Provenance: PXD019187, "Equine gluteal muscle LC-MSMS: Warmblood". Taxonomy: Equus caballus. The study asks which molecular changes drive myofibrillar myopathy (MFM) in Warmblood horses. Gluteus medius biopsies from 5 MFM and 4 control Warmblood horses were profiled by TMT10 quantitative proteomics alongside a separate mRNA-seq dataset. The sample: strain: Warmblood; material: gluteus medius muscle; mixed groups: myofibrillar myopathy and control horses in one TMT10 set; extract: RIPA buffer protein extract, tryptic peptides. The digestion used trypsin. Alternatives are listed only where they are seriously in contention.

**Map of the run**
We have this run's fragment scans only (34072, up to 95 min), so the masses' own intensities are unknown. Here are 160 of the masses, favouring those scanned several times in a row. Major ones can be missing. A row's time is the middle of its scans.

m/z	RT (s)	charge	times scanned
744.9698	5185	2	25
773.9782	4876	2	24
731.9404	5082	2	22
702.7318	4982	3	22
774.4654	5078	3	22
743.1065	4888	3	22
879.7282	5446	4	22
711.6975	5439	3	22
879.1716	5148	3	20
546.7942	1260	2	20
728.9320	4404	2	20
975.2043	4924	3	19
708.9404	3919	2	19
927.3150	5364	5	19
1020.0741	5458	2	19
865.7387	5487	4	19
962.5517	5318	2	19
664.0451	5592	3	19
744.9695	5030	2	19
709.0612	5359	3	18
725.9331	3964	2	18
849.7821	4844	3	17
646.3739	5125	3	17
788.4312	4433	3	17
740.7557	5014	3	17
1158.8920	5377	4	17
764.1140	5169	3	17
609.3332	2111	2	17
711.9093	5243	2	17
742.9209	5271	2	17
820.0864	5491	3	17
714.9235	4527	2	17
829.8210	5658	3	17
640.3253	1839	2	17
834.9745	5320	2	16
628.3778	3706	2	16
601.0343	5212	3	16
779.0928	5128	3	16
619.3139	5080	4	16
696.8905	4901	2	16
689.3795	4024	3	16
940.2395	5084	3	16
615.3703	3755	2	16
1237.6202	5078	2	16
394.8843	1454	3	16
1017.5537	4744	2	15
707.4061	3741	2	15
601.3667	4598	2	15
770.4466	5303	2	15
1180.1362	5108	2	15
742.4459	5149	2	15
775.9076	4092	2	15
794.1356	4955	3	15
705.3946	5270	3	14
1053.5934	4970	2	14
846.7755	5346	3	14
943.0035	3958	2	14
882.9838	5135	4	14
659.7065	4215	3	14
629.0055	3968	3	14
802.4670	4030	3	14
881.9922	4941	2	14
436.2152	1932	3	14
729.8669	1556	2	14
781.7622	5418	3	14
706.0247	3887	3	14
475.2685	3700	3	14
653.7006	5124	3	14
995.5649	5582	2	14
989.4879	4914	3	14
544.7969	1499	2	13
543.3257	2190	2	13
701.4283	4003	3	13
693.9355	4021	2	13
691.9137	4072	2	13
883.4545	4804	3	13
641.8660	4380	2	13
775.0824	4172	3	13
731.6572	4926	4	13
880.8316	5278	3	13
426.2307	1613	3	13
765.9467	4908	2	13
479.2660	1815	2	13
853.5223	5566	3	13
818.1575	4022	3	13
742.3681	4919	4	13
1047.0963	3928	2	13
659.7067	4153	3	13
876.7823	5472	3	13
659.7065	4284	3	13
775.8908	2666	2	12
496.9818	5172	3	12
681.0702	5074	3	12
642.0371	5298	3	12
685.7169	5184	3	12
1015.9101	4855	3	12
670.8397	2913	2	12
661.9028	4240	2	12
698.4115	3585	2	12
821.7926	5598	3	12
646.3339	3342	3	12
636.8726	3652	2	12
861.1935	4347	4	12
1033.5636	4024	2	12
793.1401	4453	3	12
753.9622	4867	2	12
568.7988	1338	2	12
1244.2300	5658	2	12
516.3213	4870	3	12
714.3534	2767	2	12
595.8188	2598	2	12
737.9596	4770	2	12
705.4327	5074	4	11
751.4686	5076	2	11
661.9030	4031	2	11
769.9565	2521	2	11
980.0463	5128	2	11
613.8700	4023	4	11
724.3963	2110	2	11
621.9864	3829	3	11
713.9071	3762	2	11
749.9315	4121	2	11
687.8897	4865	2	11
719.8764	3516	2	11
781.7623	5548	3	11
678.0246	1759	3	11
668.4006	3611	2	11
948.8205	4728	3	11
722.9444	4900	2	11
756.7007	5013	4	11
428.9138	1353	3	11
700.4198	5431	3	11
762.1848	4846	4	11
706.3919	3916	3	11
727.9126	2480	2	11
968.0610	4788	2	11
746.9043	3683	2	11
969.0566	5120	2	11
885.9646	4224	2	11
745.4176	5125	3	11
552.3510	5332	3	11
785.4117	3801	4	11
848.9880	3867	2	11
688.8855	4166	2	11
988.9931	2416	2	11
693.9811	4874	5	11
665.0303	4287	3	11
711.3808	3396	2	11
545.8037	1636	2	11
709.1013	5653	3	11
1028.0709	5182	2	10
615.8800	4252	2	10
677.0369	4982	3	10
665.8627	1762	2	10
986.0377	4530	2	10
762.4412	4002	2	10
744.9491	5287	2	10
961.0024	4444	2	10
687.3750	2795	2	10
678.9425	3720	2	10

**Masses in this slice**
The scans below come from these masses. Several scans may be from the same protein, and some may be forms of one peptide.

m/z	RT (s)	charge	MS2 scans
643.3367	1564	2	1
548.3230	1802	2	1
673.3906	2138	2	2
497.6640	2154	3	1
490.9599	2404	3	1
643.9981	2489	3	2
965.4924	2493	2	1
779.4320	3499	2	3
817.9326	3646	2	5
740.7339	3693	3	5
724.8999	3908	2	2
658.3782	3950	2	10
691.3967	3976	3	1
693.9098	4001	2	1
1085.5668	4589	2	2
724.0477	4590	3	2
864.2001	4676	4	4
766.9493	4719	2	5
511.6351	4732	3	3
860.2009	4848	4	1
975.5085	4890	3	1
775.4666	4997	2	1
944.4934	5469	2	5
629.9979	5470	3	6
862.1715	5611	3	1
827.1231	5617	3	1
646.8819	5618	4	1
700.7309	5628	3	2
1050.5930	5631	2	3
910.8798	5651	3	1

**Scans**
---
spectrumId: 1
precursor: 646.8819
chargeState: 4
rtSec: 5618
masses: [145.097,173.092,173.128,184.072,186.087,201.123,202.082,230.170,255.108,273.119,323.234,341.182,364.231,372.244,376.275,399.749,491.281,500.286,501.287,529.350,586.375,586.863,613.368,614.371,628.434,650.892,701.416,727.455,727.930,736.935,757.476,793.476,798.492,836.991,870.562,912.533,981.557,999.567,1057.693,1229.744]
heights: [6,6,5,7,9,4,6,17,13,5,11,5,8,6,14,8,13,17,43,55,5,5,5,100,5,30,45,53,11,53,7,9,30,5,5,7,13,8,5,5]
Possible identities: {"[TMT6plex]-AAELIANSLATAGDGLIELRK[TMT6plex]": "high, 99%"}
Peak annotations:
* 376.275 = y(1)
* 323.234 = y(3)^2+
* 1057.693 = y(7)
* 529.350 = y(7)^2+
* 586.863 = y(8)^2+
* 1229.744 = y(9)
* 650.892 = y(10)^2+
* 701.416 = y(11)^2+
* 736.935 = y(12)^2+
* 793.476 = y(13)^2+
* 836.991 = y(14)^2+
* 372.244 = b(2)
* 501.287 = b(3)
* 614.371 = b(4)
* 727.455 = b(5)
* 798.492 = b(6)
* 912.533 = b(7)
* 999.567 = b(8)
* 628.434 = y(3)-17
* 757.476 = y(4)-17
* 870.562 = y(5)-17
* 727.930 = y(12)-18^2+
* 981.557 = b(8)-18
* 586.375 = a(4)
* 145.097 = AT-28 internal
* 173.092 = AT internal
* 173.128 = SL-28 internal
* 184.072 = NS-18 internal
* 186.087 = AN internal
* 201.123 = SL internal
* 202.082 = NS internal
* 255.108 = ANS-18 internal
* 273.119 = ANS internal
* 230.170 = whole tag

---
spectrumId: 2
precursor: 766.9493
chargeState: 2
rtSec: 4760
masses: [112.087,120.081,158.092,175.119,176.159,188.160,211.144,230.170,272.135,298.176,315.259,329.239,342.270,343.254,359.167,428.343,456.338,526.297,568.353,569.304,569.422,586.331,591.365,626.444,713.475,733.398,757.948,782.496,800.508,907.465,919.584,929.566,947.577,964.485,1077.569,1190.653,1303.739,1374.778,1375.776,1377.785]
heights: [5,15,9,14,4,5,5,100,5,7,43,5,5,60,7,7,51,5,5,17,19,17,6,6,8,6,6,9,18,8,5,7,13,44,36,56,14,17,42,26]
Possible identities: {"[TMT6plex]-ILIGSSFPLSGGR": "high, 99%"}
Peak annotations:
* 175.119 = y(1)
* 586.331 = y(6)
* 733.398 = y(7)
* 907.465 = y(9)
* 964.485 = y(10)
* 1077.569 = y(11)
* 1190.653 = y(12)
* 343.254 = b(1)
* 456.338 = b(2)
* 569.422 = b(3)
* 626.444 = b(4)
* 713.475 = b(5)
* 800.508 = b(6)
* 947.577 = b(7)
* 158.092 = y(1)-17
* 272.135 = y(3)-17
* 359.167 = y(4)-17
* 569.304 = y(6)-17
* 782.496 = b(6)-18
* 929.566 = b(7)-18
* 315.259 = a(1)
* 428.343 = a(2)
* 919.584 = a(7)
* 757.948 = p-18^2+
* 211.144 = PL internal
* 298.176 = PLS internal
* 112.087 = immonium R-17
* 120.081 = immonium F
* 230.170 = whole tag

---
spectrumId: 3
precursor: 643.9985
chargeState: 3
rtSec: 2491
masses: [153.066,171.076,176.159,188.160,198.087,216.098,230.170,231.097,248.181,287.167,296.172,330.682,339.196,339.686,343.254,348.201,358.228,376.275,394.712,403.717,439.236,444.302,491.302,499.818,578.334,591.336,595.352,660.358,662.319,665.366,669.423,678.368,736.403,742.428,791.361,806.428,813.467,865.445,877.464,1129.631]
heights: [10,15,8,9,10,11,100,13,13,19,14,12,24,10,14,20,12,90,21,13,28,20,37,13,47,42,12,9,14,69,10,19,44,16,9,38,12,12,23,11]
Possible identities: {"[TMT6plex]-LTM[Oxidation]SQASTEASSDK[TMT6plex]": "high, 99%"}
Peak annotations:
* 376.275 = y(1)
* 491.302 = y(2)
* 578.334 = y(3)
* 665.366 = y(4)
* 736.403 = y(5)
* 865.445 = y(6)
* 343.254 = b(1)
* 444.302 = b(2)
* 591.336 = b(3)
* 678.368 = b(4)
* 806.428 = b(5)
* 877.464 = b(6)
* 660.358 = b(4)-18
* 742.428 = b(5)-64
* 813.467 = b(6)-64
* 198.087 = SQ-18 internal
* 216.098 = SQ internal
* 231.097 = TE internal
* 230.170 = whole tag

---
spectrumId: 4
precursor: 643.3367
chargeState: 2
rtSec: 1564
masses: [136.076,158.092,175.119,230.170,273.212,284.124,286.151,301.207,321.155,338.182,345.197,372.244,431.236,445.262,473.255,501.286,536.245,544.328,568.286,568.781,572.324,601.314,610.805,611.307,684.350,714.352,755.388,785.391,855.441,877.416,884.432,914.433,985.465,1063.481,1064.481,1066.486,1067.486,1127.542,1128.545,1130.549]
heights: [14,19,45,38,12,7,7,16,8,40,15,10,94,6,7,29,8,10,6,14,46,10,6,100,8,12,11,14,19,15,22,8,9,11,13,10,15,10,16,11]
Possible identities: {"[TMT6plex]-AAEAPADGAGAR": "high, 99%"}
Peak annotations:
* 175.119 = y(1)
* 431.236 = y(5)
* 714.352 = y(8)
* 785.391 = y(9)
* 914.433 = y(10)
* 985.465 = y(11)
* 301.207 = b(1)
* 372.244 = b(2)
* 501.286 = b(3)
* 572.324 = b(4)
* 855.441 = b(7)
* 158.092 = y(1)-17
* 286.151 = y(3)-17
* 273.212 = a(1)
* 544.328 = a(4)
* 284.124 = PAD internal
* 230.170 = whole tag

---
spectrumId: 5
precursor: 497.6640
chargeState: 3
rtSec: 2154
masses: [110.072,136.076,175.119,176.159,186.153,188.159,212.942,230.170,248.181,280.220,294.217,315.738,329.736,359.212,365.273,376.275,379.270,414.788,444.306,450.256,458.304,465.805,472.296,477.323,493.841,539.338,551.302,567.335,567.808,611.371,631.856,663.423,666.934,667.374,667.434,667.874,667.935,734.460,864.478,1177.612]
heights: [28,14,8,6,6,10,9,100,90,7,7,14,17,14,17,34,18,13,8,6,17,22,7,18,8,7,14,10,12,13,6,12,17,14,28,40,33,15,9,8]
Possible identities: {"[TMT6plex]-K[TMT6plex]AVASVTK[TMT6plex]": "high, 99%"}
Peak annotations:
* 376.275 = y(1)
* 477.323 = y(2)
* 663.423 = y(4)
* 734.460 = y(5)
* 294.217 = b(1)^2+
* 329.736 = b(2)^2+
* 379.270 = b(3)^2+
* 414.788 = b(4)^2+
* 458.304 = b(5)^2+
* 230.170 = whole tag

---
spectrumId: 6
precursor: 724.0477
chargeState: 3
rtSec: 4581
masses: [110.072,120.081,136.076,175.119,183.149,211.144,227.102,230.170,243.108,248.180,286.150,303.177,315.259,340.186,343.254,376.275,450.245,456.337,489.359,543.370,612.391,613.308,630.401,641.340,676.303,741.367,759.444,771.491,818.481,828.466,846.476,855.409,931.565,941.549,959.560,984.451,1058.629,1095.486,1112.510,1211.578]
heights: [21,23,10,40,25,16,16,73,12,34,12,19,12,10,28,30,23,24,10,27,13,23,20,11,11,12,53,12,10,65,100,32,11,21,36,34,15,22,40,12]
Possible identities: {"[TMT6plex]-ILSSESLVQENQYFQR": "high, 99%"}
Peak annotations:
* 175.119 = y(1)
* 303.177 = y(2)
* 450.245 = y(3)
* 613.308 = y(4)
* 741.367 = y(5)
* 855.409 = y(6)
* 984.451 = y(7)
* 1112.510 = y(8)
* 1211.578 = y(9)
* 343.254 = b(1)
* 456.337 = b(2)
* 543.370 = b(3)
* 630.401 = b(4)
* 759.444 = b(5)
* 846.476 = b(6)
* 959.560 = b(7)
* 1058.629 = b(8)
* 286.150 = y(2)-17
* 1095.486 = y(8)-17
* 612.391 = b(4)-18
* 828.466 = b(6)-18
* 941.549 = b(7)-18
* 315.259 = a(1)
* 818.481 = a(6)
* 931.565 = a(7)
* 243.108 = NQ internal
* 120.081 = immonium F
* 136.076 = immonium Y
* 230.170 = whole tag

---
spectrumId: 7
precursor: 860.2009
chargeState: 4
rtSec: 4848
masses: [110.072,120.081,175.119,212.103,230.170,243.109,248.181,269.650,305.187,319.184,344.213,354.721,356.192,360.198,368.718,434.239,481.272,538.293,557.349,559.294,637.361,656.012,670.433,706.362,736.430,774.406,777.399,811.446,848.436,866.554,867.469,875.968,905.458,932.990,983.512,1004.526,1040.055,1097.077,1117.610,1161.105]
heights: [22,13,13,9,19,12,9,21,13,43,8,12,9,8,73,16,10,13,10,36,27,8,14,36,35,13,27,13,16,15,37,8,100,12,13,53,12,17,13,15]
Possible identities: {"[TMT6plex]-NHGVVMPDANK[TMT6plex]ENTLNQLVGAAFGAAGQR": "high, 99%"}
Peak annotations:
* 175.119 = y(1)
* 360.198 = y(3)
* 559.294 = y(6)
* 706.362 = y(7)
* 777.399 = y(8)
* 848.436 = y(9)
* 905.458 = y(10)
* 1004.526 = y(11)
* 1117.610 = y(12)
* 344.213 = b(1)
* 481.272 = b(2)
* 538.293 = b(3)
* 269.650 = b(3)^2+
* 637.361 = b(4)
* 319.184 = b(4)^2+
* 736.430 = b(5)
* 368.718 = b(5)^2+
* 867.469 = b(6)
* 434.239 = b(6)^2+
* 811.446 = b(11)^2+
* 875.968 = b(12)^2+
* 932.990 = b(13)^2+
* 983.512 = b(14)^2+
* 656.012 = b(14)^3+
* 1040.055 = b(15)^2+
* 1097.077 = b(16)^2+
* 1161.105 = b(17)^2+
* 774.406 = b(17)^3+
* 243.109 = NQ internal
* 356.192 = LNQ internal
* 110.072 = immonium H
* 120.081 = immonium F
* 230.170 = whole tag

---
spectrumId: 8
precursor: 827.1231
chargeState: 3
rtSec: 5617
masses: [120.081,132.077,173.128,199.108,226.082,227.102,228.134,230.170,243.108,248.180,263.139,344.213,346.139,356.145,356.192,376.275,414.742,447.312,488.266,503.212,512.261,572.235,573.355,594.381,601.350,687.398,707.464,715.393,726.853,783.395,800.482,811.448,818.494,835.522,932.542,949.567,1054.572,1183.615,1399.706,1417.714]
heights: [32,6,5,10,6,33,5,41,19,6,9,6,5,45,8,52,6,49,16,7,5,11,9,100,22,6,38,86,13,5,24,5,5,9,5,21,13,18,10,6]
Possible identities: {"[TMT6plex]-NSGINLPEEFSINQIFAK[TMT6plex]": "high, 99%"}
Peak annotations:
* 376.275 = y(1)
* 447.312 = y(2)
* 594.381 = y(3)
* 707.464 = y(4)
* 835.522 = y(5)
* 949.567 = y(6)
* 344.213 = b(1)
* 488.266 = b(3)
* 601.350 = b(4)
* 715.393 = b(5)
* 1054.572 = b(8)
* 1183.615 = b(9)
* 1417.714 = b(11)
* 818.494 = y(5)-17
* 932.542 = y(6)-17
* 811.448 = b(6)-17
* 1399.706 = b(11)-18
* 573.355 = a(4)
* 687.398 = a(5)
* 199.108 = PE-28 internal
* 227.102 = PE internal
* 228.134 = IN internal
* 243.108 = NQ internal
* 356.145 = PEE internal
* 356.192 = INQ internal
* 503.212 = PEEF internal
* 120.081 = immonium F
* 230.170 = whole tag

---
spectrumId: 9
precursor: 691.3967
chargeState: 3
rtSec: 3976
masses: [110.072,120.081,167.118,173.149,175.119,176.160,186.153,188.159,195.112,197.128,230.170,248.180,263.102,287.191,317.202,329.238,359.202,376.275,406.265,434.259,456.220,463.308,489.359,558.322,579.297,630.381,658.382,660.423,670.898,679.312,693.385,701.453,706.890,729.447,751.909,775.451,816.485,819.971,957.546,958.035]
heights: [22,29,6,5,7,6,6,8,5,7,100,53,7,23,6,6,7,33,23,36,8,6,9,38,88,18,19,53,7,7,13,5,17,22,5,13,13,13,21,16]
Possible identities: {"[TMT6plex]-GFPVVLDSPRDGNLK[TMT6plex]": "high, 99%"}
Peak annotations:
* 376.275 = y(1)
* 489.359 = y(2)
* 660.423 = y(4)
* 775.451 = y(5)
* 558.322 = y(8)^2+
* 819.971 = y(13)^2+
* 287.191 = b(1)
* 434.259 = b(2)
* 630.381 = b(4)
* 729.447 = b(5)
* 706.890 = b(11)^2+
* 406.265 = a(2)
* 701.453 = a(5)
* 197.128 = PV internal
* 456.220 = DSPR internal
* 120.081 = immonium F
* 230.170 = whole tag

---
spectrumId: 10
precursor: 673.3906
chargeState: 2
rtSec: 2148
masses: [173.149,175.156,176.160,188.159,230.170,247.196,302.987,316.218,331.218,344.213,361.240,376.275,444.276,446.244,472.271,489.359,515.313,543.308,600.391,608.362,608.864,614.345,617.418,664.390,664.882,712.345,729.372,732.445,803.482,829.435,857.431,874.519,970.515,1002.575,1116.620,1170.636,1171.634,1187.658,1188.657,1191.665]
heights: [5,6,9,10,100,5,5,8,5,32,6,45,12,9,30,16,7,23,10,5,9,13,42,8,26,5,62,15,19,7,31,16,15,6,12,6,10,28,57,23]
Possible identities: {"[TMT6plex]-NQAADQIK[TMT6plex]": "high, 99%"}
Peak annotations:
* 376.275 = y(1)
* 489.359 = y(2)
* 617.418 = y(3)
* 732.445 = y(4)
* 803.482 = y(5)
* 874.519 = y(6)
* 1002.575 = y(7)
* 344.213 = b(1)
* 472.271 = b(2)
* 543.308 = b(3)
* 614.345 = b(4)
* 729.372 = b(5)
* 857.431 = b(6)
* 970.515 = b(7)
* 600.391 = y(3)-17
* 712.345 = b(5)-17
* 316.218 = a(1)
* 444.276 = a(2)
* 515.313 = a(3)
* 829.435 = a(6)
* 664.390 = p-18^2+
* 664.882 = p-17^2+
* 230.170 = whole tag

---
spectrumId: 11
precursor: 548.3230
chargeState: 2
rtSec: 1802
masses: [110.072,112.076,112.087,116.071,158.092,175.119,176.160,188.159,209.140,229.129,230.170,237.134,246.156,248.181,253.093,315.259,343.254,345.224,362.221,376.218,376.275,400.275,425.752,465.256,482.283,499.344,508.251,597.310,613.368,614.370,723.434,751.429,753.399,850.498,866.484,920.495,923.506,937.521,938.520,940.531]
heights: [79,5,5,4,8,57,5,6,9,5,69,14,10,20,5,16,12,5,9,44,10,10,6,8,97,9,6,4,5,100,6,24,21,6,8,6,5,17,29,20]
Possible identities: {"[TMT6plex]-IGVDHVAR": "high, 99%"}
Peak annotations:
* 175.119 = y(1)
* 246.156 = y(2)
* 345.224 = y(3)
* 482.283 = y(4)
* 597.310 = y(5)
* 753.399 = y(7)
* 343.254 = b(1)
* 400.275 = b(2)
* 499.344 = b(3)
* 614.370 = b(4)
* 751.429 = b(5)
* 376.218 = b(5)^2+
* 850.498 = b(6)
* 425.752 = b(6)^2+
* 158.092 = y(1)-17
* 229.129 = y(2)-17
* 465.256 = y(4)-17
* 315.259 = a(1)
* 723.434 = a(5)
* 209.140 = HV-28 internal
* 237.134 = HV internal
* 253.093 = DH internal
* 110.072 = immonium H
* 112.087 = immonium R-17
* 230.170 = whole tag

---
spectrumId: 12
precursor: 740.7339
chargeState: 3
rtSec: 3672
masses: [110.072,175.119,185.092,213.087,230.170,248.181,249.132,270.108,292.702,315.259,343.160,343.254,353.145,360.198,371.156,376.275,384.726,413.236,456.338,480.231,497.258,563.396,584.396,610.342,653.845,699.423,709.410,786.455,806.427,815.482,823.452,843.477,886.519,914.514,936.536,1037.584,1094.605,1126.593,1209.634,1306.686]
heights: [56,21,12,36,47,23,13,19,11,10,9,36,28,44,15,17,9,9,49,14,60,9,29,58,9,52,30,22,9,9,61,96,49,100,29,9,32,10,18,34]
Possible identities: {"[TMT6plex]-LLQDSGAPDGTLNVIHGQR": "high, 99%"}
Peak annotations:
* 175.119 = y(1)
* 360.198 = y(3)
* 497.258 = y(4)
* 249.132 = y(4)^2+
* 610.342 = y(5)
* 709.410 = y(6)
* 823.452 = y(7)
* 936.536 = y(8)
* 1037.584 = y(9)
* 1094.605 = y(10)
* 1209.634 = y(11)
* 1306.686 = y(12)
* 653.845 = y(12)^2+
* 343.254 = b(1)
* 456.338 = b(2)
* 584.396 = b(3)
* 699.423 = b(4)
* 786.455 = b(5)
* 843.477 = b(6)
* 914.514 = b(7)
* 1126.593 = b(9)
* 480.231 = y(4)-17
* 806.427 = y(7)-17
* 315.259 = a(1)
* 815.482 = a(6)
* 886.519 = a(7)
* 185.092 = PD-28 internal
* 213.087 = PD internal
* 270.108 = PDG internal
* 371.156 = PDGT internal
* 110.072 = immonium H
* 230.170 = whole tag

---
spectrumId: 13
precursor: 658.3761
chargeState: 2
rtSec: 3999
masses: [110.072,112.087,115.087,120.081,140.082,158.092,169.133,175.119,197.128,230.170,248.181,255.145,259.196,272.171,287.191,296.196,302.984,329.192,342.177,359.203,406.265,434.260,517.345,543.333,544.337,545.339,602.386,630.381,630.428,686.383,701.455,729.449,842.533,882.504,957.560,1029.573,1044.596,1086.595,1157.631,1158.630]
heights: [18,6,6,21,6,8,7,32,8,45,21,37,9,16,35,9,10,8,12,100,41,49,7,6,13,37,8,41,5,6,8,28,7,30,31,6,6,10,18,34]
Against scan 9, this peptide measures about 756.43 Da lighter. The peaks in common include scan 9's b(1), b(2), b(4) and b(5).
Possible identities: {"[TMT6plex]-GFPVVLDSPR": "high, 99%"}
Peak annotations:
* 175.119 = y(1)
* 272.171 = y(2)
* 359.203 = y(3)
* 686.383 = y(6)
* 882.504 = y(8)
* 1029.573 = y(9)
* 287.191 = b(1)
* 434.260 = b(2)
* 630.381 = b(4)
* 729.449 = b(5)
* 842.533 = b(6)
* 957.560 = b(7)
* 1044.596 = b(8)
* 158.092 = y(1)-17
* 255.145 = y(2)-17
* 342.177 = y(3)-17
* 259.196 = a(1)
* 406.265 = a(2)
* 602.386 = a(4)
* 701.455 = a(5)
* 169.133 = PV-28 internal
* 197.128 = PV internal
* 296.196 = PVV internal
* 112.087 = immonium R-17
* 120.081 = immonium F
* 230.170 = whole tag

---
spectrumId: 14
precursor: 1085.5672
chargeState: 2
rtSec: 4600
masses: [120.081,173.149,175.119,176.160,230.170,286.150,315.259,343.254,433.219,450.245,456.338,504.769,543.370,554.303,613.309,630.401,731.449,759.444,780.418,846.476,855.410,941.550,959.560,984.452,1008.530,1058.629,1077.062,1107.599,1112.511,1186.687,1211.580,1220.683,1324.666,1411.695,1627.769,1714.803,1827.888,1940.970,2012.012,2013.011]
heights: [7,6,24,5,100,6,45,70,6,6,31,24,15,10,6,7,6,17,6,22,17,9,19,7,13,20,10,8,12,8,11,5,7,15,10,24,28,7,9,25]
Same neutral mass as scan 6, at another charge and at about the same time. Recurring here: scan 6's b(8), y(1), y(3), y(4), y(6), y(7), y(8) and y(9).
Possible identities: {"[TMT6plex]-ILSSESLVQENQYFQR": "high, 99%"}
Peak annotations:
* 175.119 = y(1)
* 450.245 = y(3)
* 613.309 = y(4)
* 855.410 = y(6)
* 984.452 = y(7)
* 1112.511 = y(8)
* 1211.580 = y(9)
* 1324.666 = y(10)
* 1411.695 = y(11)
* 1627.769 = y(13)
* 1714.803 = y(14)
* 1827.888 = y(15)
* 343.254 = b(1)
* 456.338 = b(2)
* 543.370 = b(3)
* 630.401 = b(4)
* 759.444 = b(5)
* 846.476 = b(6)
* 959.560 = b(7)
* 1058.629 = b(8)
* 1186.687 = b(9)
* 286.150 = y(2)-17
* 433.219 = y(3)-17
* 941.550 = b(7)-18
* 315.259 = a(1)
* 731.449 = a(5)
* 1077.062 = p-17^2+
* 120.081 = immonium F
* 230.170 = whole tag

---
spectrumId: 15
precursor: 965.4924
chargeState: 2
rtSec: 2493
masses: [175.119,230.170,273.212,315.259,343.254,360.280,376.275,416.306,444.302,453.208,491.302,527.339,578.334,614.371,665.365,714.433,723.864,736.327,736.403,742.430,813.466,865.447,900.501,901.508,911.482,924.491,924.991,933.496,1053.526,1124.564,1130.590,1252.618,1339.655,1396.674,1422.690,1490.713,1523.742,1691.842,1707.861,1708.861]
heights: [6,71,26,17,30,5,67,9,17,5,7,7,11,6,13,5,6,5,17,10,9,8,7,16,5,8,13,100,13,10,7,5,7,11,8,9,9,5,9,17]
The same neutral mass as scan 3, at another charge and at about the same time. Recurring here: that scan's b(1), b(2), y(1), y(2), y(3), y(4), y(5) and y(6).
Possible identities: {"[TMT6plex]-LTM[Oxidation]SQASTEASSDK[TMT6plex]": "high, 99%"}
Peak annotations:
* 376.275 = y(1)
* 491.302 = y(2)
* 578.334 = y(3)
* 665.365 = y(4)
* 736.403 = y(5)
* 865.447 = y(6)
* 1053.526 = y(8)
* 1124.564 = y(9)
* 1252.618 = y(10)
* 1339.655 = y(11)
* 343.254 = b(1)
* 444.302 = b(2)
* 1422.690 = y(12)-64
* 1523.742 = y(13)-64
* 527.339 = b(3)-64
* 614.371 = b(4)-64
* 742.430 = b(5)-64
* 813.466 = b(6)-64
* 900.501 = b(7)-64
* 1130.590 = b(9)-64
* 1490.713 = b(13)-64
* 315.259 = a(1)
* 416.306 = a(2)
* 933.496 = p-64^2+
* 230.170 = whole tag

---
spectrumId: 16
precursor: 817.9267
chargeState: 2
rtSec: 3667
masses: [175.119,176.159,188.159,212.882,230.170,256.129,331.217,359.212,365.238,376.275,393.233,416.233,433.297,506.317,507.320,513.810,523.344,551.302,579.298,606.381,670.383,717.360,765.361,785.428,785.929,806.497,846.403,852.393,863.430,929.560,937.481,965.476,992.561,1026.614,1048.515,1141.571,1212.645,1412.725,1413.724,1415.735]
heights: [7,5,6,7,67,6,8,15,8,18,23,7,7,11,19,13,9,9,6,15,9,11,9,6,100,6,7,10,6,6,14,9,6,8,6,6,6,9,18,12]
Possible identities: {"[TMT6plex]-EGYGESIM[Oxidation]FK[TMT6plex]": "high, 99%"}
Peak annotations:
* 376.275 = y(1)
* 523.344 = y(2)
* 670.383 = y(3)
* 359.212 = b(1)
* 416.233 = b(2)
* 579.298 = b(3)
* 765.361 = b(5)
* 852.393 = b(6)
* 965.476 = b(7)
* 506.317 = y(2)-17
* 606.381 = y(3)-64
* 806.497 = y(5)-64
* 992.561 = y(7)-64
* 1212.645 = y(9)-64
* 1048.515 = b(8)-64
* 331.217 = a(1)
* 551.302 = a(3)
* 937.481 = a(7)
* 785.929 = p-64^2+
* 230.170 = whole tag

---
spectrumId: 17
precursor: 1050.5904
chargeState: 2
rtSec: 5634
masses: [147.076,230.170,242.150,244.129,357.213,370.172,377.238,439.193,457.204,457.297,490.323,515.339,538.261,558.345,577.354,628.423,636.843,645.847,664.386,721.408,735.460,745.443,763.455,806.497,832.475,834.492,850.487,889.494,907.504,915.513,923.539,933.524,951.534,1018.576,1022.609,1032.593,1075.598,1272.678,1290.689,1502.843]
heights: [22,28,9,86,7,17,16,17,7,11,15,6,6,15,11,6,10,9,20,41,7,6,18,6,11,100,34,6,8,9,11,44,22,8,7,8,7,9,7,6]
Possible identities: {"[TMT6plex]-NITYLPSGQSVLLQLPQ": "high, 99%"}
Peak annotations:
* 147.076 = y(1)
* 244.129 = y(2)
* 357.213 = y(3)
* 457.297 = b(2)
* 558.345 = b(3)
* 721.408 = b(4)
* 834.492 = b(5)
* 1018.576 = b(7)
* 1075.598 = b(8)
* 1290.689 = b(10)
* 1502.843 = b(12)
* 1272.678 = b(10)-18
* 806.497 = a(5)
* 242.150 = LQ internal
* 370.172 = PSGQ internal
* 457.204 = PSGQS internal
* 230.170 = whole tag

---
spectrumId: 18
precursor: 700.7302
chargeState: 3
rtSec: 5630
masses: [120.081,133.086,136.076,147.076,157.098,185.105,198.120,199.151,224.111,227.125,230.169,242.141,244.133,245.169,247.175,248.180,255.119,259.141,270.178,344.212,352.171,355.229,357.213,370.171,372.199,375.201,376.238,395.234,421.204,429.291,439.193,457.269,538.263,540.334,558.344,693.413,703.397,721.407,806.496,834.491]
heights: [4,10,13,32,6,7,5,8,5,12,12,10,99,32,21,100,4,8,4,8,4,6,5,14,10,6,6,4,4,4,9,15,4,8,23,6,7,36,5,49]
The same neutral mass as scan 17, at another charge and at about the same time. Shared peaks include scan 17's b(3), b(4), b(5), y(1) and y(3).
Possible identities: {"[TMT6plex]-NITYLPSGQSVLLQLPQ": "fairly high, 90%"}
Peak annotations:
* 147.076 = y(1)
* 357.213 = y(3)
* 344.212 = b(1)
* 558.344 = b(3)
* 721.407 = b(4)
* 834.491 = b(5)
* 540.334 = b(3)-18
* 703.397 = b(4)-18
* 693.413 = a(4)
* 806.496 = a(5)
* 370.171 = PSGQ internal
* 136.076 = immonium Y
* 230.169 = whole tag

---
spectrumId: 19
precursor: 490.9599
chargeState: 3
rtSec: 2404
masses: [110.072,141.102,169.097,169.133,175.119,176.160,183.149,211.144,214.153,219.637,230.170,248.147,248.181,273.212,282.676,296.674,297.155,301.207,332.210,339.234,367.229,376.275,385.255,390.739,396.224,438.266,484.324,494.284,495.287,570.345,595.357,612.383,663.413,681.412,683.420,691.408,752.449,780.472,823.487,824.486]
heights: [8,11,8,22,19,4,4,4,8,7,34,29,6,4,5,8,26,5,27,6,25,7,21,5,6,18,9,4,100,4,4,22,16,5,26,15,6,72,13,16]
Possible identities: {"[TMT6plex]-HAGPVPAQVPLR": "high, 99%"}
Peak annotations:
* 175.119 = y(1)
* 385.255 = y(3)
* 484.324 = y(4)
* 612.383 = y(5)
* 683.420 = y(6)
* 780.472 = y(7)
* 390.739 = y(7)^2+
* 367.229 = b(1)
* 438.266 = b(2)
* 219.637 = b(2)^2+
* 495.287 = b(3)
* 248.147 = b(3)^2+
* 296.674 = b(4)^2+
* 691.408 = b(5)
* 494.284 = b(8)^2+
* 595.357 = y(5)-17
* 339.234 = a(1)
* 663.413 = a(5)
* 141.102 = PA-28 internal
* 169.097 = PA internal
* 183.149 = PL-28 internal
* 211.144 = PL internal
* 297.155 = PAQ internal
* 396.224 = VPAQ internal
* 110.072 = immonium H
* 230.170 = whole tag

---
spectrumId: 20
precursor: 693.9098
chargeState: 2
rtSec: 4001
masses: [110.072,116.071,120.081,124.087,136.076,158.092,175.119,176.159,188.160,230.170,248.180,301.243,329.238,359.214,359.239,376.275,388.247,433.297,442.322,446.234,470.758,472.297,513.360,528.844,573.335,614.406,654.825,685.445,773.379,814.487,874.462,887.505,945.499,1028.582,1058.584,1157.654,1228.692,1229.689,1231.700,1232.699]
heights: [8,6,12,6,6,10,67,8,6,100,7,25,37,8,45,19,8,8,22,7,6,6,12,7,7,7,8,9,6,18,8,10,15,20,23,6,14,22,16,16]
Possible identities: {"[TMT6plex]-VLATAEVDLAR": "high, 99%"}
Peak annotations:
* 175.119 = y(1)
* 359.239 = y(3)
* 573.335 = y(5)
* 874.462 = y(8)
* 945.499 = y(9)
* 1058.584 = y(10)
* 329.238 = b(1)
* 442.322 = b(2)
* 513.360 = b(3)
* 614.406 = b(4)
* 685.445 = b(5)
* 814.487 = b(6)
* 1028.582 = b(8)
* 158.092 = y(1)-17
* 301.243 = a(1)
* 230.170 = whole tag

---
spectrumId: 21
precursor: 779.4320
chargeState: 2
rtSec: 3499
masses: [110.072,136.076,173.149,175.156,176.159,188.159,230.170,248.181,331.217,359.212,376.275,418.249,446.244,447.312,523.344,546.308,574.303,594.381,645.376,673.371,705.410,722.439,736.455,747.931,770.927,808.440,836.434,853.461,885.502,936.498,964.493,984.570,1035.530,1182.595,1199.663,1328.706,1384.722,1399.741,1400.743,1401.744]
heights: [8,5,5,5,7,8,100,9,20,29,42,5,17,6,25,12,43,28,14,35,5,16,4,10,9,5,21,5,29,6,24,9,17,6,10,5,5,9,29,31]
Possible identities: {"[TMT6plex]-ESQVYQAFK[TMT6plex]": "high, 99%"}
Peak annotations:
* 376.275 = y(1)
* 523.344 = y(2)
* 594.381 = y(3)
* 722.439 = y(4)
* 885.502 = y(5)
* 984.570 = y(6)
* 1199.663 = y(8)
* 359.212 = b(1)
* 446.244 = b(2)
* 574.303 = b(3)
* 673.371 = b(4)
* 836.434 = b(5)
* 964.493 = b(6)
* 1035.530 = b(7)
* 1182.595 = b(8)
* 705.410 = y(4)-17
* 331.217 = a(1)
* 418.249 = a(2)
* 546.308 = a(3)
* 645.376 = a(4)
* 808.440 = a(5)
* 936.498 = a(6)
* 770.927 = p-17^2+
* 136.076 = immonium Y
* 230.170 = whole tag

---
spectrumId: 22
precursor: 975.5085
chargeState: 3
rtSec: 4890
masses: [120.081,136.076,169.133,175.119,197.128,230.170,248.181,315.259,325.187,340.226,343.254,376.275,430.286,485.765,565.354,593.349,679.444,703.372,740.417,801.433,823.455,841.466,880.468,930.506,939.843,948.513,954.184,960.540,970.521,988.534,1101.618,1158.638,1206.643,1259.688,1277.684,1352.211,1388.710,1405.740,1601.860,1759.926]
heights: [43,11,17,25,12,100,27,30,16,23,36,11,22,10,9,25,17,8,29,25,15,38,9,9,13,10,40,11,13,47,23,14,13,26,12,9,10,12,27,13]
Possible identities: {"[TMT6plex]-ISYFTFIGTPVQATNM[Oxidation]NDFK[TMT6plex]R": "high, 99%"}
Peak annotations:
* 175.119 = y(1)
* 679.444 = y(3)
* 340.226 = y(3)^2+
* 343.254 = b(1)
* 430.286 = b(2)
* 593.349 = b(3)
* 740.417 = b(4)
* 841.466 = b(5)
* 988.534 = b(6)
* 1101.618 = b(7)
* 1158.638 = b(8)
* 1259.688 = b(9)
* 1206.643 = y(8)-64
* 1277.684 = y(9)-64
* 1405.740 = y(10)-64
* 1601.860 = y(12)-64
* 1759.926 = y(14)-64
* 823.455 = b(5)-18
* 970.521 = b(6)-18
* 315.259 = a(1)
* 565.354 = a(3)
* 960.540 = a(6)
* 954.184 = p-64^3+
* 169.133 = PV-28 internal
* 197.128 = PV internal
* 325.187 = PVQ internal
* 120.081 = immonium F
* 136.076 = immonium Y
* 230.170 = whole tag

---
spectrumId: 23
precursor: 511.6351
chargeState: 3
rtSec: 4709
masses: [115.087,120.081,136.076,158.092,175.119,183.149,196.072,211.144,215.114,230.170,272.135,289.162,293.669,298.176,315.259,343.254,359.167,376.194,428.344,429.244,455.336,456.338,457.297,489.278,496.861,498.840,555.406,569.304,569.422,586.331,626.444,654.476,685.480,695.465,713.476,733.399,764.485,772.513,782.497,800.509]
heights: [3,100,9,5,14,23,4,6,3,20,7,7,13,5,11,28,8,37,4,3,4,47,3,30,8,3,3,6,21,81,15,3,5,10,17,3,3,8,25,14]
Same neutral mass as scan 2, at another charge. Recurring here: that scan's b(2), b(3), b(4), b(5), b(6), y(1), y(6) and y(7).
Possible identities: {"[TMT6plex]-ILIGSSFPLSGGR": "high, 99%"}
Peak annotations:
* 175.119 = y(1)
* 289.162 = y(3)
* 376.194 = y(4)
* 489.278 = y(5)
* 586.331 = y(6)
* 293.669 = y(6)^2+
* 733.399 = y(7)
* 343.254 = b(1)
* 456.338 = b(2)
* 569.422 = b(3)
* 626.444 = b(4)
* 713.476 = b(5)
* 800.509 = b(6)
* 158.092 = y(1)-17
* 215.114 = y(2)-17
* 272.135 = y(3)-17
* 359.167 = y(4)-17
* 569.304 = y(6)-17
* 695.465 = b(5)-18
* 782.497 = b(6)-18
* 315.259 = a(1)
* 428.344 = a(2)
* 685.480 = a(5)
* 772.513 = a(6)
* 183.149 = PL-28 internal
* 211.144 = PL internal
* 298.176 = PLS internal
* 120.081 = immonium F
* 230.170 = whole tag

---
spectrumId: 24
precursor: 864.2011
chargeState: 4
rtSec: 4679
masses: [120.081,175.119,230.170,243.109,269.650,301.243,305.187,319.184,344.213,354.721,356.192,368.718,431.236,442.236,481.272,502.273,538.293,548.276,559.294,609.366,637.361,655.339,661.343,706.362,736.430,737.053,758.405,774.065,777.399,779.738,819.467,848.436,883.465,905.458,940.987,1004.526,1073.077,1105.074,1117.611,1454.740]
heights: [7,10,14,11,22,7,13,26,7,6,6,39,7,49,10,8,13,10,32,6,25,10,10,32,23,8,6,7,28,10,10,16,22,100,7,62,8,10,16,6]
Relative to scan 7, the neutral mass is about 16.00 Da heavier. Recurring here: scan 7's y(1), y(6), y(7), y(8), y(9), y(10), y(11) and y(12). Moved by the same mass, divided by the ion's charge: scan 7's b(6) to 883.465, b(6)^2+ to 442.236, b(13)^2+ to 940.987, b(14)^3+ to 661.343, b(16)^2+ to 1105.074.
Possible identities: {"[TMT6plex]-NHGVVM[Oxidation]PDANK[TMT6plex]ENTLNQLVGAAFGAAGQR": "high, 99%"}
Peak annotations:
* 175.119 = y(1)
* 431.236 = y(4)
* 502.273 = y(5)
* 559.294 = y(6)
* 706.362 = y(7)
* 777.399 = y(8)
* 848.436 = y(9)
* 905.458 = y(10)
* 1004.526 = y(11)
* 1117.611 = y(12)
* 344.213 = b(1)
* 481.272 = b(2)
* 538.293 = b(3)
* 269.650 = b(3)^2+
* 637.361 = b(4)
* 319.184 = b(4)^2+
* 736.430 = b(5)
* 368.718 = b(5)^2+
* 883.465 = b(6)
* 442.236 = b(6)^2+
* 548.276 = b(8)^2+
* 940.987 = b(13)^2+
* 661.343 = b(14)^3+
* 1105.074 = b(16)^2+
* 737.053 = b(16)^3+
* 779.738 = b(17)^3+
* 819.467 = b(6)-64
* 609.366 = a(4)
* 243.109 = NQ internal
* 356.192 = LNQ internal
* 120.081 = immonium F
* 230.170 = whole tag

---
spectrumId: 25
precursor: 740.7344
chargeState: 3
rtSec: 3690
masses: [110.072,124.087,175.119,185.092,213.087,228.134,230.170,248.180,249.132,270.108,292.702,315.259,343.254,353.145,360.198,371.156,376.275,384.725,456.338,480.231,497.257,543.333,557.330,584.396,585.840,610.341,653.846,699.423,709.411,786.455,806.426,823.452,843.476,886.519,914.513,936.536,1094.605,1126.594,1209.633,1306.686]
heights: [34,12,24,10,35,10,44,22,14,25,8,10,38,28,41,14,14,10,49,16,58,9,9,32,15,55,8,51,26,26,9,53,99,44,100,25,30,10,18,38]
The same precursor as scan 12 and at about the same time. The peaks in common include scan 12's y(5), y(6), y(7), y(8), y(10), y(11), y(12) and y(12)^2+.
Possible identities: {"[TMT6plex]-LLQDSGAPDGTLNVIHGQR": "high, 99%"}
Peak annotations:
* 175.119 = y(1)
* 360.198 = y(3)
* 497.257 = y(4)
* 249.132 = y(4)^2+
* 610.341 = y(5)
* 709.411 = y(6)
* 823.452 = y(7)
* 936.536 = y(8)
* 1094.605 = y(10)
* 1209.633 = y(11)
* 1306.686 = y(12)
* 653.846 = y(12)^2+
* 343.254 = b(1)
* 456.338 = b(2)
* 584.396 = b(3)
* 699.423 = b(4)
* 786.455 = b(5)
* 843.476 = b(6)
* 914.513 = b(7)
* 1126.594 = b(9)
* 480.231 = y(4)-17
* 806.426 = y(7)-17
* 315.259 = a(1)
* 886.519 = a(7)
* 185.092 = PD-28 internal
* 213.087 = PD internal
* 228.134 = LN internal
* 270.108 = PDG internal
* 371.156 = PDGT internal
* 110.072 = immonium H
* 230.170 = whole tag

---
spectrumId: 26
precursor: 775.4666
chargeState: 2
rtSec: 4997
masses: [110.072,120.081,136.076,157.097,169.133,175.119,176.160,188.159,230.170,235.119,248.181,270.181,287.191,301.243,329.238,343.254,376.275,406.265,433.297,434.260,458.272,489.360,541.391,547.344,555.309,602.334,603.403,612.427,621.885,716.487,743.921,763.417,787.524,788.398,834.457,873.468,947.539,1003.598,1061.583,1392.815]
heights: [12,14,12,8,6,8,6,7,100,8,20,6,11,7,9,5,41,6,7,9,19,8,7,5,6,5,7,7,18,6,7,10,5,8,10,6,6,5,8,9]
Possible identities: {"[TMT6plex]-GFLSEALNLK[TMT6plex]": "high, 99%"}
Peak annotations:
* 376.275 = y(1)
* 489.360 = y(2)
* 603.403 = y(3)
* 716.487 = y(4)
* 787.524 = y(5)
* 1003.598 = y(7)
* 287.191 = b(1)
* 434.260 = b(2)
* 547.344 = b(3)
* 763.417 = b(5)
* 834.457 = b(6)
* 947.539 = b(7)
* 1061.583 = b(8)
* 406.265 = a(2)
* 120.081 = immonium F
* 230.170 = whole tag

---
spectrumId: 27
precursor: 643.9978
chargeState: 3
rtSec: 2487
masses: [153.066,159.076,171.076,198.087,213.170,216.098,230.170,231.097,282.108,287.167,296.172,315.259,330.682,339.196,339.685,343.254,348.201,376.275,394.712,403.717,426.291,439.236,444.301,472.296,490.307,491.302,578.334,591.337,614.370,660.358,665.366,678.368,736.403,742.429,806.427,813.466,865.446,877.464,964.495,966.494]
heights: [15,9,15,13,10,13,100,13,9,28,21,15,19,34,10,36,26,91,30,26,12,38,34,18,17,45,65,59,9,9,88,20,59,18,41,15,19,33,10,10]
The same neutral mass as scan 15, in a different charge state and at about the same time. Recurring here: scan 15's b(1), b(2), y(1), y(2), y(3), y(4), y(5) and y(6).
Possible identities: {"[TMT6plex]-LTM[Oxidation]SQASTEASSDK[TMT6plex]": "high, 99%"}
Peak annotations:
* 376.275 = y(1)
* 491.302 = y(2)
* 578.334 = y(3)
* 665.366 = y(4)
* 736.403 = y(5)
* 865.446 = y(6)
* 966.494 = y(7)
* 343.254 = b(1)
* 444.301 = b(2)
* 591.337 = b(3)
* 678.368 = b(4)
* 806.427 = b(5)
* 877.464 = b(6)
* 964.495 = b(7)
* 426.291 = b(2)-18
* 614.370 = b(4)-64
* 660.358 = b(4)-18
* 742.429 = b(5)-64
* 813.466 = b(6)-64
* 315.259 = a(1)
* 159.076 = AS internal
* 198.087 = SQ-18 internal
* 216.098 = SQ internal
* 231.097 = TE internal
* 230.170 = whole tag

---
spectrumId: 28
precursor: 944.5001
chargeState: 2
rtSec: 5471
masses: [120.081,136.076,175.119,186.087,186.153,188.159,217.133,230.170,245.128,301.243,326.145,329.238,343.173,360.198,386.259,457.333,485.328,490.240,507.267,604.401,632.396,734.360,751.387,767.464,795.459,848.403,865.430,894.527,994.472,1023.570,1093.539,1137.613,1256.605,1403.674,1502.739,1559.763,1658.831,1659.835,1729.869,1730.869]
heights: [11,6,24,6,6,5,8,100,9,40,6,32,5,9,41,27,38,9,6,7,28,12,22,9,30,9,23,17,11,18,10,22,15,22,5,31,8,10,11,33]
Possible identities: {"[TMT6plex]-VGVFYVENPFFGQR": "high, 99%"}
Peak annotations:
* 175.119 = y(1)
* 360.198 = y(3)
* 507.267 = y(4)
* 751.387 = y(6)
* 865.430 = y(7)
* 994.472 = y(8)
* 1093.539 = y(9)
* 1256.605 = y(10)
* 1403.674 = y(11)
* 1502.739 = y(12)
* 1559.763 = y(13)
* 329.238 = b(1)
* 386.259 = b(2)
* 485.328 = b(3)
* 632.396 = b(4)
* 795.459 = b(5)
* 894.527 = b(6)
* 1023.570 = b(7)
* 1137.613 = b(8)
* 343.173 = y(3)-17
* 490.240 = y(4)-17
* 734.360 = y(6)-17
* 848.403 = y(7)-17
* 301.243 = a(1)
* 457.333 = a(3)
* 604.401 = a(4)
* 767.464 = a(5)
* 186.087 = GQ internal
* 217.133 = PF-28 internal
* 245.128 = PF internal
* 120.081 = immonium F
* 136.076 = immonium Y
* 230.170 = whole tag

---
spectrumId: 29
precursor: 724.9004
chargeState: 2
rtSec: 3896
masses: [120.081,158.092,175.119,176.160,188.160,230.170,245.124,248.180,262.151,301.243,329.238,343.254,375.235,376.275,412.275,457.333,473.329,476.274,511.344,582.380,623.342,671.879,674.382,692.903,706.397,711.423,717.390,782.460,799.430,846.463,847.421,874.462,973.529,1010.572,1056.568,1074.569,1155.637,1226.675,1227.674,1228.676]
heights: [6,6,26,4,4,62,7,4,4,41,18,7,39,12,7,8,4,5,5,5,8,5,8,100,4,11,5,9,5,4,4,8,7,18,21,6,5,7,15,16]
Possible identities: {"[TMT6plex]-VM[Oxidation]VAEALDISR": "high, 99%"}
Peak annotations:
* 175.119 = y(1)
* 262.151 = y(2)
* 375.235 = y(3)
* 674.382 = y(6)
* 874.462 = y(8)
* 973.529 = y(9)
* 329.238 = b(1)
* 476.274 = b(2)
* 846.463 = b(6)
* 1074.569 = b(8)
* 158.092 = y(1)-17
* 245.124 = y(2)-17
* 412.275 = b(2)-64
* 511.344 = b(3)-64
* 582.380 = b(4)-64
* 711.423 = b(5)-64
* 782.460 = b(6)-64
* 1010.572 = b(8)-64
* 1056.568 = b(8)-18
* 301.243 = a(1)
* 692.903 = p-64^2+
* 230.170 = whole tag

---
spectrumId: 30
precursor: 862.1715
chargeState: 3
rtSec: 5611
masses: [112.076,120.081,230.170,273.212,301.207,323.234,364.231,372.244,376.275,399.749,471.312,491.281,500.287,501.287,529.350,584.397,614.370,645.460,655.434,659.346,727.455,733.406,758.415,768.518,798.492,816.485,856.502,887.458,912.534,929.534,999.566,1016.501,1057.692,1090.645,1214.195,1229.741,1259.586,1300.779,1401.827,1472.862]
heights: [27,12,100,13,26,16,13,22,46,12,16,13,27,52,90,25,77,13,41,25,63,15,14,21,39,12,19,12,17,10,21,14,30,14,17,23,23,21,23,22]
Same neutral mass as scan 1, at another charge and at about the same time. The peaks in common include that scan's b(6), b(7), b(8), y(1), y(3)^2+, y(7), y(7)^2+ and y(9).
Possible identities: {"[TMT6plex]-AAELIANSLATAGDGLIELRK[TMT6plex]": "high, 99%"}
Peak annotations:
* 376.275 = y(1)
* 645.460 = y(3)
* 323.234 = y(3)^2+
* 1057.692 = y(7)
* 529.350 = y(7)^2+
* 1229.741 = y(9)
* 1300.779 = y(10)
* 1401.827 = y(11)
* 1472.862 = y(12)
* 929.534 = y(16)^2+
* 301.207 = b(1)
* 372.244 = b(2)
* 501.287 = b(3)
* 614.370 = b(4)
* 727.455 = b(5)
* 798.492 = b(6)
* 912.534 = b(7)
* 999.566 = b(8)
* 273.212 = a(1)
* 856.502 = p-17^3+
* 230.170 = whole tag

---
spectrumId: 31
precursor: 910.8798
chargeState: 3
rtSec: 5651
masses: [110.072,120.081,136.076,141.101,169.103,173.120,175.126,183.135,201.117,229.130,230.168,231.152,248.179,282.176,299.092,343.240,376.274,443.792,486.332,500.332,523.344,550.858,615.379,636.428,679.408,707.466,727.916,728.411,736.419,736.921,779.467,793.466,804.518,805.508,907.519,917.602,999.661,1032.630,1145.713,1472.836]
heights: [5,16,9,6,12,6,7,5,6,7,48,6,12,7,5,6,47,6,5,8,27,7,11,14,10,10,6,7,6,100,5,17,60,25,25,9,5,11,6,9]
Possible identities: {"[TMT6plex]-K[TMT6plex]ELGLTEQDIIDLPALFK[TMT6plex]": "high, 99%"}
Peak annotations:
* 376.274 = y(1)
* 523.344 = y(2)
* 636.428 = y(3)
* 707.466 = y(4)
* 804.518 = y(5)
* 917.602 = y(6)
* 1032.630 = y(7)
* 1145.713 = y(8)
* 443.792 = b(4)^2+
* 999.661 = b(5)
* 500.332 = b(5)^2+
* 550.858 = b(6)^2+
* 615.379 = b(7)^2+
* 679.408 = b(8)^2+
* 1472.836 = b(9)
* 736.921 = b(9)^2+
* 793.466 = b(10)^2+
* 907.519 = b(12)^2+
* 727.916 = b(9)-18^2+
* 728.411 = b(9)-17^2+
* 120.081 = immonium F
* 230.168 = whole tag

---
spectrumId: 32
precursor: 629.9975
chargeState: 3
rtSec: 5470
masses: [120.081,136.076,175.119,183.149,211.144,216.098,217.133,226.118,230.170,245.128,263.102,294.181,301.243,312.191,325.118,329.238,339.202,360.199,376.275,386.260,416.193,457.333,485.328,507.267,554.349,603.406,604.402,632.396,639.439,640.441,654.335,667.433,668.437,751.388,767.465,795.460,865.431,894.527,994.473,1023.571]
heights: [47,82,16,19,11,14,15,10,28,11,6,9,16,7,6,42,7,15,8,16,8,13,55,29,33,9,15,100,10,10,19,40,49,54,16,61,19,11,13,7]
The same neutral mass as scan 28, at another charge and at about the same time. Recurring here: that scan's b(6), b(7), y(1), y(3), y(4), y(6), y(7) and y(8).
Possible identities: {"[TMT6plex]-VGVFYVENPFFGQR": "high, 99%"}
Peak annotations:
* 175.119 = y(1)
* 360.199 = y(3)
* 507.267 = y(4)
* 654.335 = y(5)
* 751.388 = y(6)
* 865.431 = y(7)
* 994.473 = y(8)
* 329.238 = b(1)
* 386.260 = b(2)
* 485.328 = b(3)
* 632.396 = b(4)
* 795.460 = b(5)
* 894.527 = b(6)
* 1023.571 = b(7)
* 301.243 = a(1)
* 457.333 = a(3)
* 604.402 = a(4)
* 767.465 = a(5)
* 217.133 = PF-28 internal
* 245.128 = PF internal
* 120.081 = immonium F
* 136.076 = immonium Y
* 230.170 = whole tag

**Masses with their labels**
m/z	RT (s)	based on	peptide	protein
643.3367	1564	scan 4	[TMT6plex]-AAEAPADGAGAR	EHBP1L1
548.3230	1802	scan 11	[TMT6plex]-IGVDHVAR	COPS6
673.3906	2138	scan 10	[TMT6plex]-NQAADQIK[TMT6plex]	SUCLG2
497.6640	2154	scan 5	[TMT6plex]-K[TMT6plex]AVASVTK[TMT6plex]	SUCLG2
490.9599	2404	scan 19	[TMT6plex]-HAGPVPAQVPLR	EHBP1L1
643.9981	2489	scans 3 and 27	[TMT6plex]-LTM[Oxidation]SQASTEASSDK[TMT6plex]	PADI2
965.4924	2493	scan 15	[TMT6plex]-LTM[Oxidation]SQASTEASSDK[TMT6plex]	PADI2
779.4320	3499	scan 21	[TMT6plex]-ESQVYQAFK[TMT6plex]	SUCLG2
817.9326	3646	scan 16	[TMT6plex]-EGYGESIM[Oxidation]FK[TMT6plex]	PADI2
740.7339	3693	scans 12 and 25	[TMT6plex]-LLQDSGAPDGTLNVIHGQR	ALDH6A1
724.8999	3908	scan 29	[TMT6plex]-VM[Oxidation]VAEALDISR	SUCLG2
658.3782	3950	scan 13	[TMT6plex]-GFPVVLDSPR	PADI2
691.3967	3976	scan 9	[TMT6plex]-GFPVVLDSPRDGNLK[TMT6plex]	PADI2
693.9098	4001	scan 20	[TMT6plex]-VLATAEVDLAR	EHBP1L1
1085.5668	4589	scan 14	[TMT6plex]-ILSSESLVQENQYFQR	PADI2
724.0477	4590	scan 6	[TMT6plex]-ILSSESLVQENQYFQR	PADI2
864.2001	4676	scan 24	[TMT6plex]-NHGVVM[Oxidation]PDANK[TMT6plex]ENTLNQLVGAAFGAAGQR	ALDH6A1
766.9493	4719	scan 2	[TMT6plex]-ILIGSSFPLSGGR	PADI2
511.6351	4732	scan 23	[TMT6plex]-ILIGSSFPLSGGR	PADI2
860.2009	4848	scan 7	[TMT6plex]-NHGVVMPDANK[TMT6plex]ENTLNQLVGAAFGAAGQR	ALDH6A1
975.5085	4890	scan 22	[TMT6plex]-ISYFTFIGTPVQATNM[Oxidation]NDFK[TMT6plex]R	TXNL1
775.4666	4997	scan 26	[TMT6plex]-GFLSEALNLK[TMT6plex]	EPHX2
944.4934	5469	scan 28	[TMT6plex]-VGVFYVENPFFGQR	PADI2
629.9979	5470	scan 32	[TMT6plex]-VGVFYVENPFFGQR	PADI2
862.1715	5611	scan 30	[TMT6plex]-AAELIANSLATAGDGLIELRK[TMT6plex]	PHB1
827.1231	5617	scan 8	[TMT6plex]-NSGINLPEEFSINQIFAK[TMT6plex]	EPHX2
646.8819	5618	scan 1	[TMT6plex]-AAELIANSLATAGDGLIELRK[TMT6plex]	PHB1
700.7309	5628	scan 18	[TMT6plex]-NITYLPSGQSVLLQLPQ	PHB1
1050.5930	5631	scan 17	[TMT6plex]-NITYLPSGQSVLLQLPQ	PHB1
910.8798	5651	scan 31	[TMT6plex]-K[TMT6plex]ELGLTEQDIIDLPALFK[TMT6plex]	PADI2

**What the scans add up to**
- Scans 1, 17, 18 and 30: 2 peptides of Prohibitin (PHB1, A0A3Q2H5B0). These scans cover residues 245-265 and 281-297 of its 297 residues.
- Scans 2, 3, 6, 9, 13, 14, 15, 16, 23, 27, 28, 31 and 32: 8 peptides of Peptidyl arginine deiminase 2 (PADI2, F6ZCA4). These scans cover residues 79-92, 212-225, 364-378, 429-441, 507-516, 531-546 and 557-574 of its 612 residues.
- Scans 4, 19 and 20: 3 peptides of EH domain binding protein 1 like 1 (EHBP1L1, A0A9L0RIP8). These scans cover residues 112-134 and 1346-1357 of its 1670 residues.
- Scans 5, 10, 21 and 29: 4 peptides of Succinate--CoA ligase [GDP-forming] subunit beta, mitochondrial (SUCLG2, A0A9L0T0C5). These scans cover residues 184-194, 263-270, 383-391 and 468-475 of its 476 residues.
- Scans 7, 12, 24 and 25: 2 peptides of Methylmalonate-semialdehyde/malonate-semialdehyde dehydrogenase [acylating], mitochondrial (ALDH6A1, A0A3Q2KSA1). These scans cover residues 224-242 and 288-316 of its 535 residues.
- Scans 8 and 26: 2 peptides of Bifunctional epoxide hydrolase 2 (EPHX2, F7C407). These scans cover residues 35-44 and 77-94 of its 555 residues.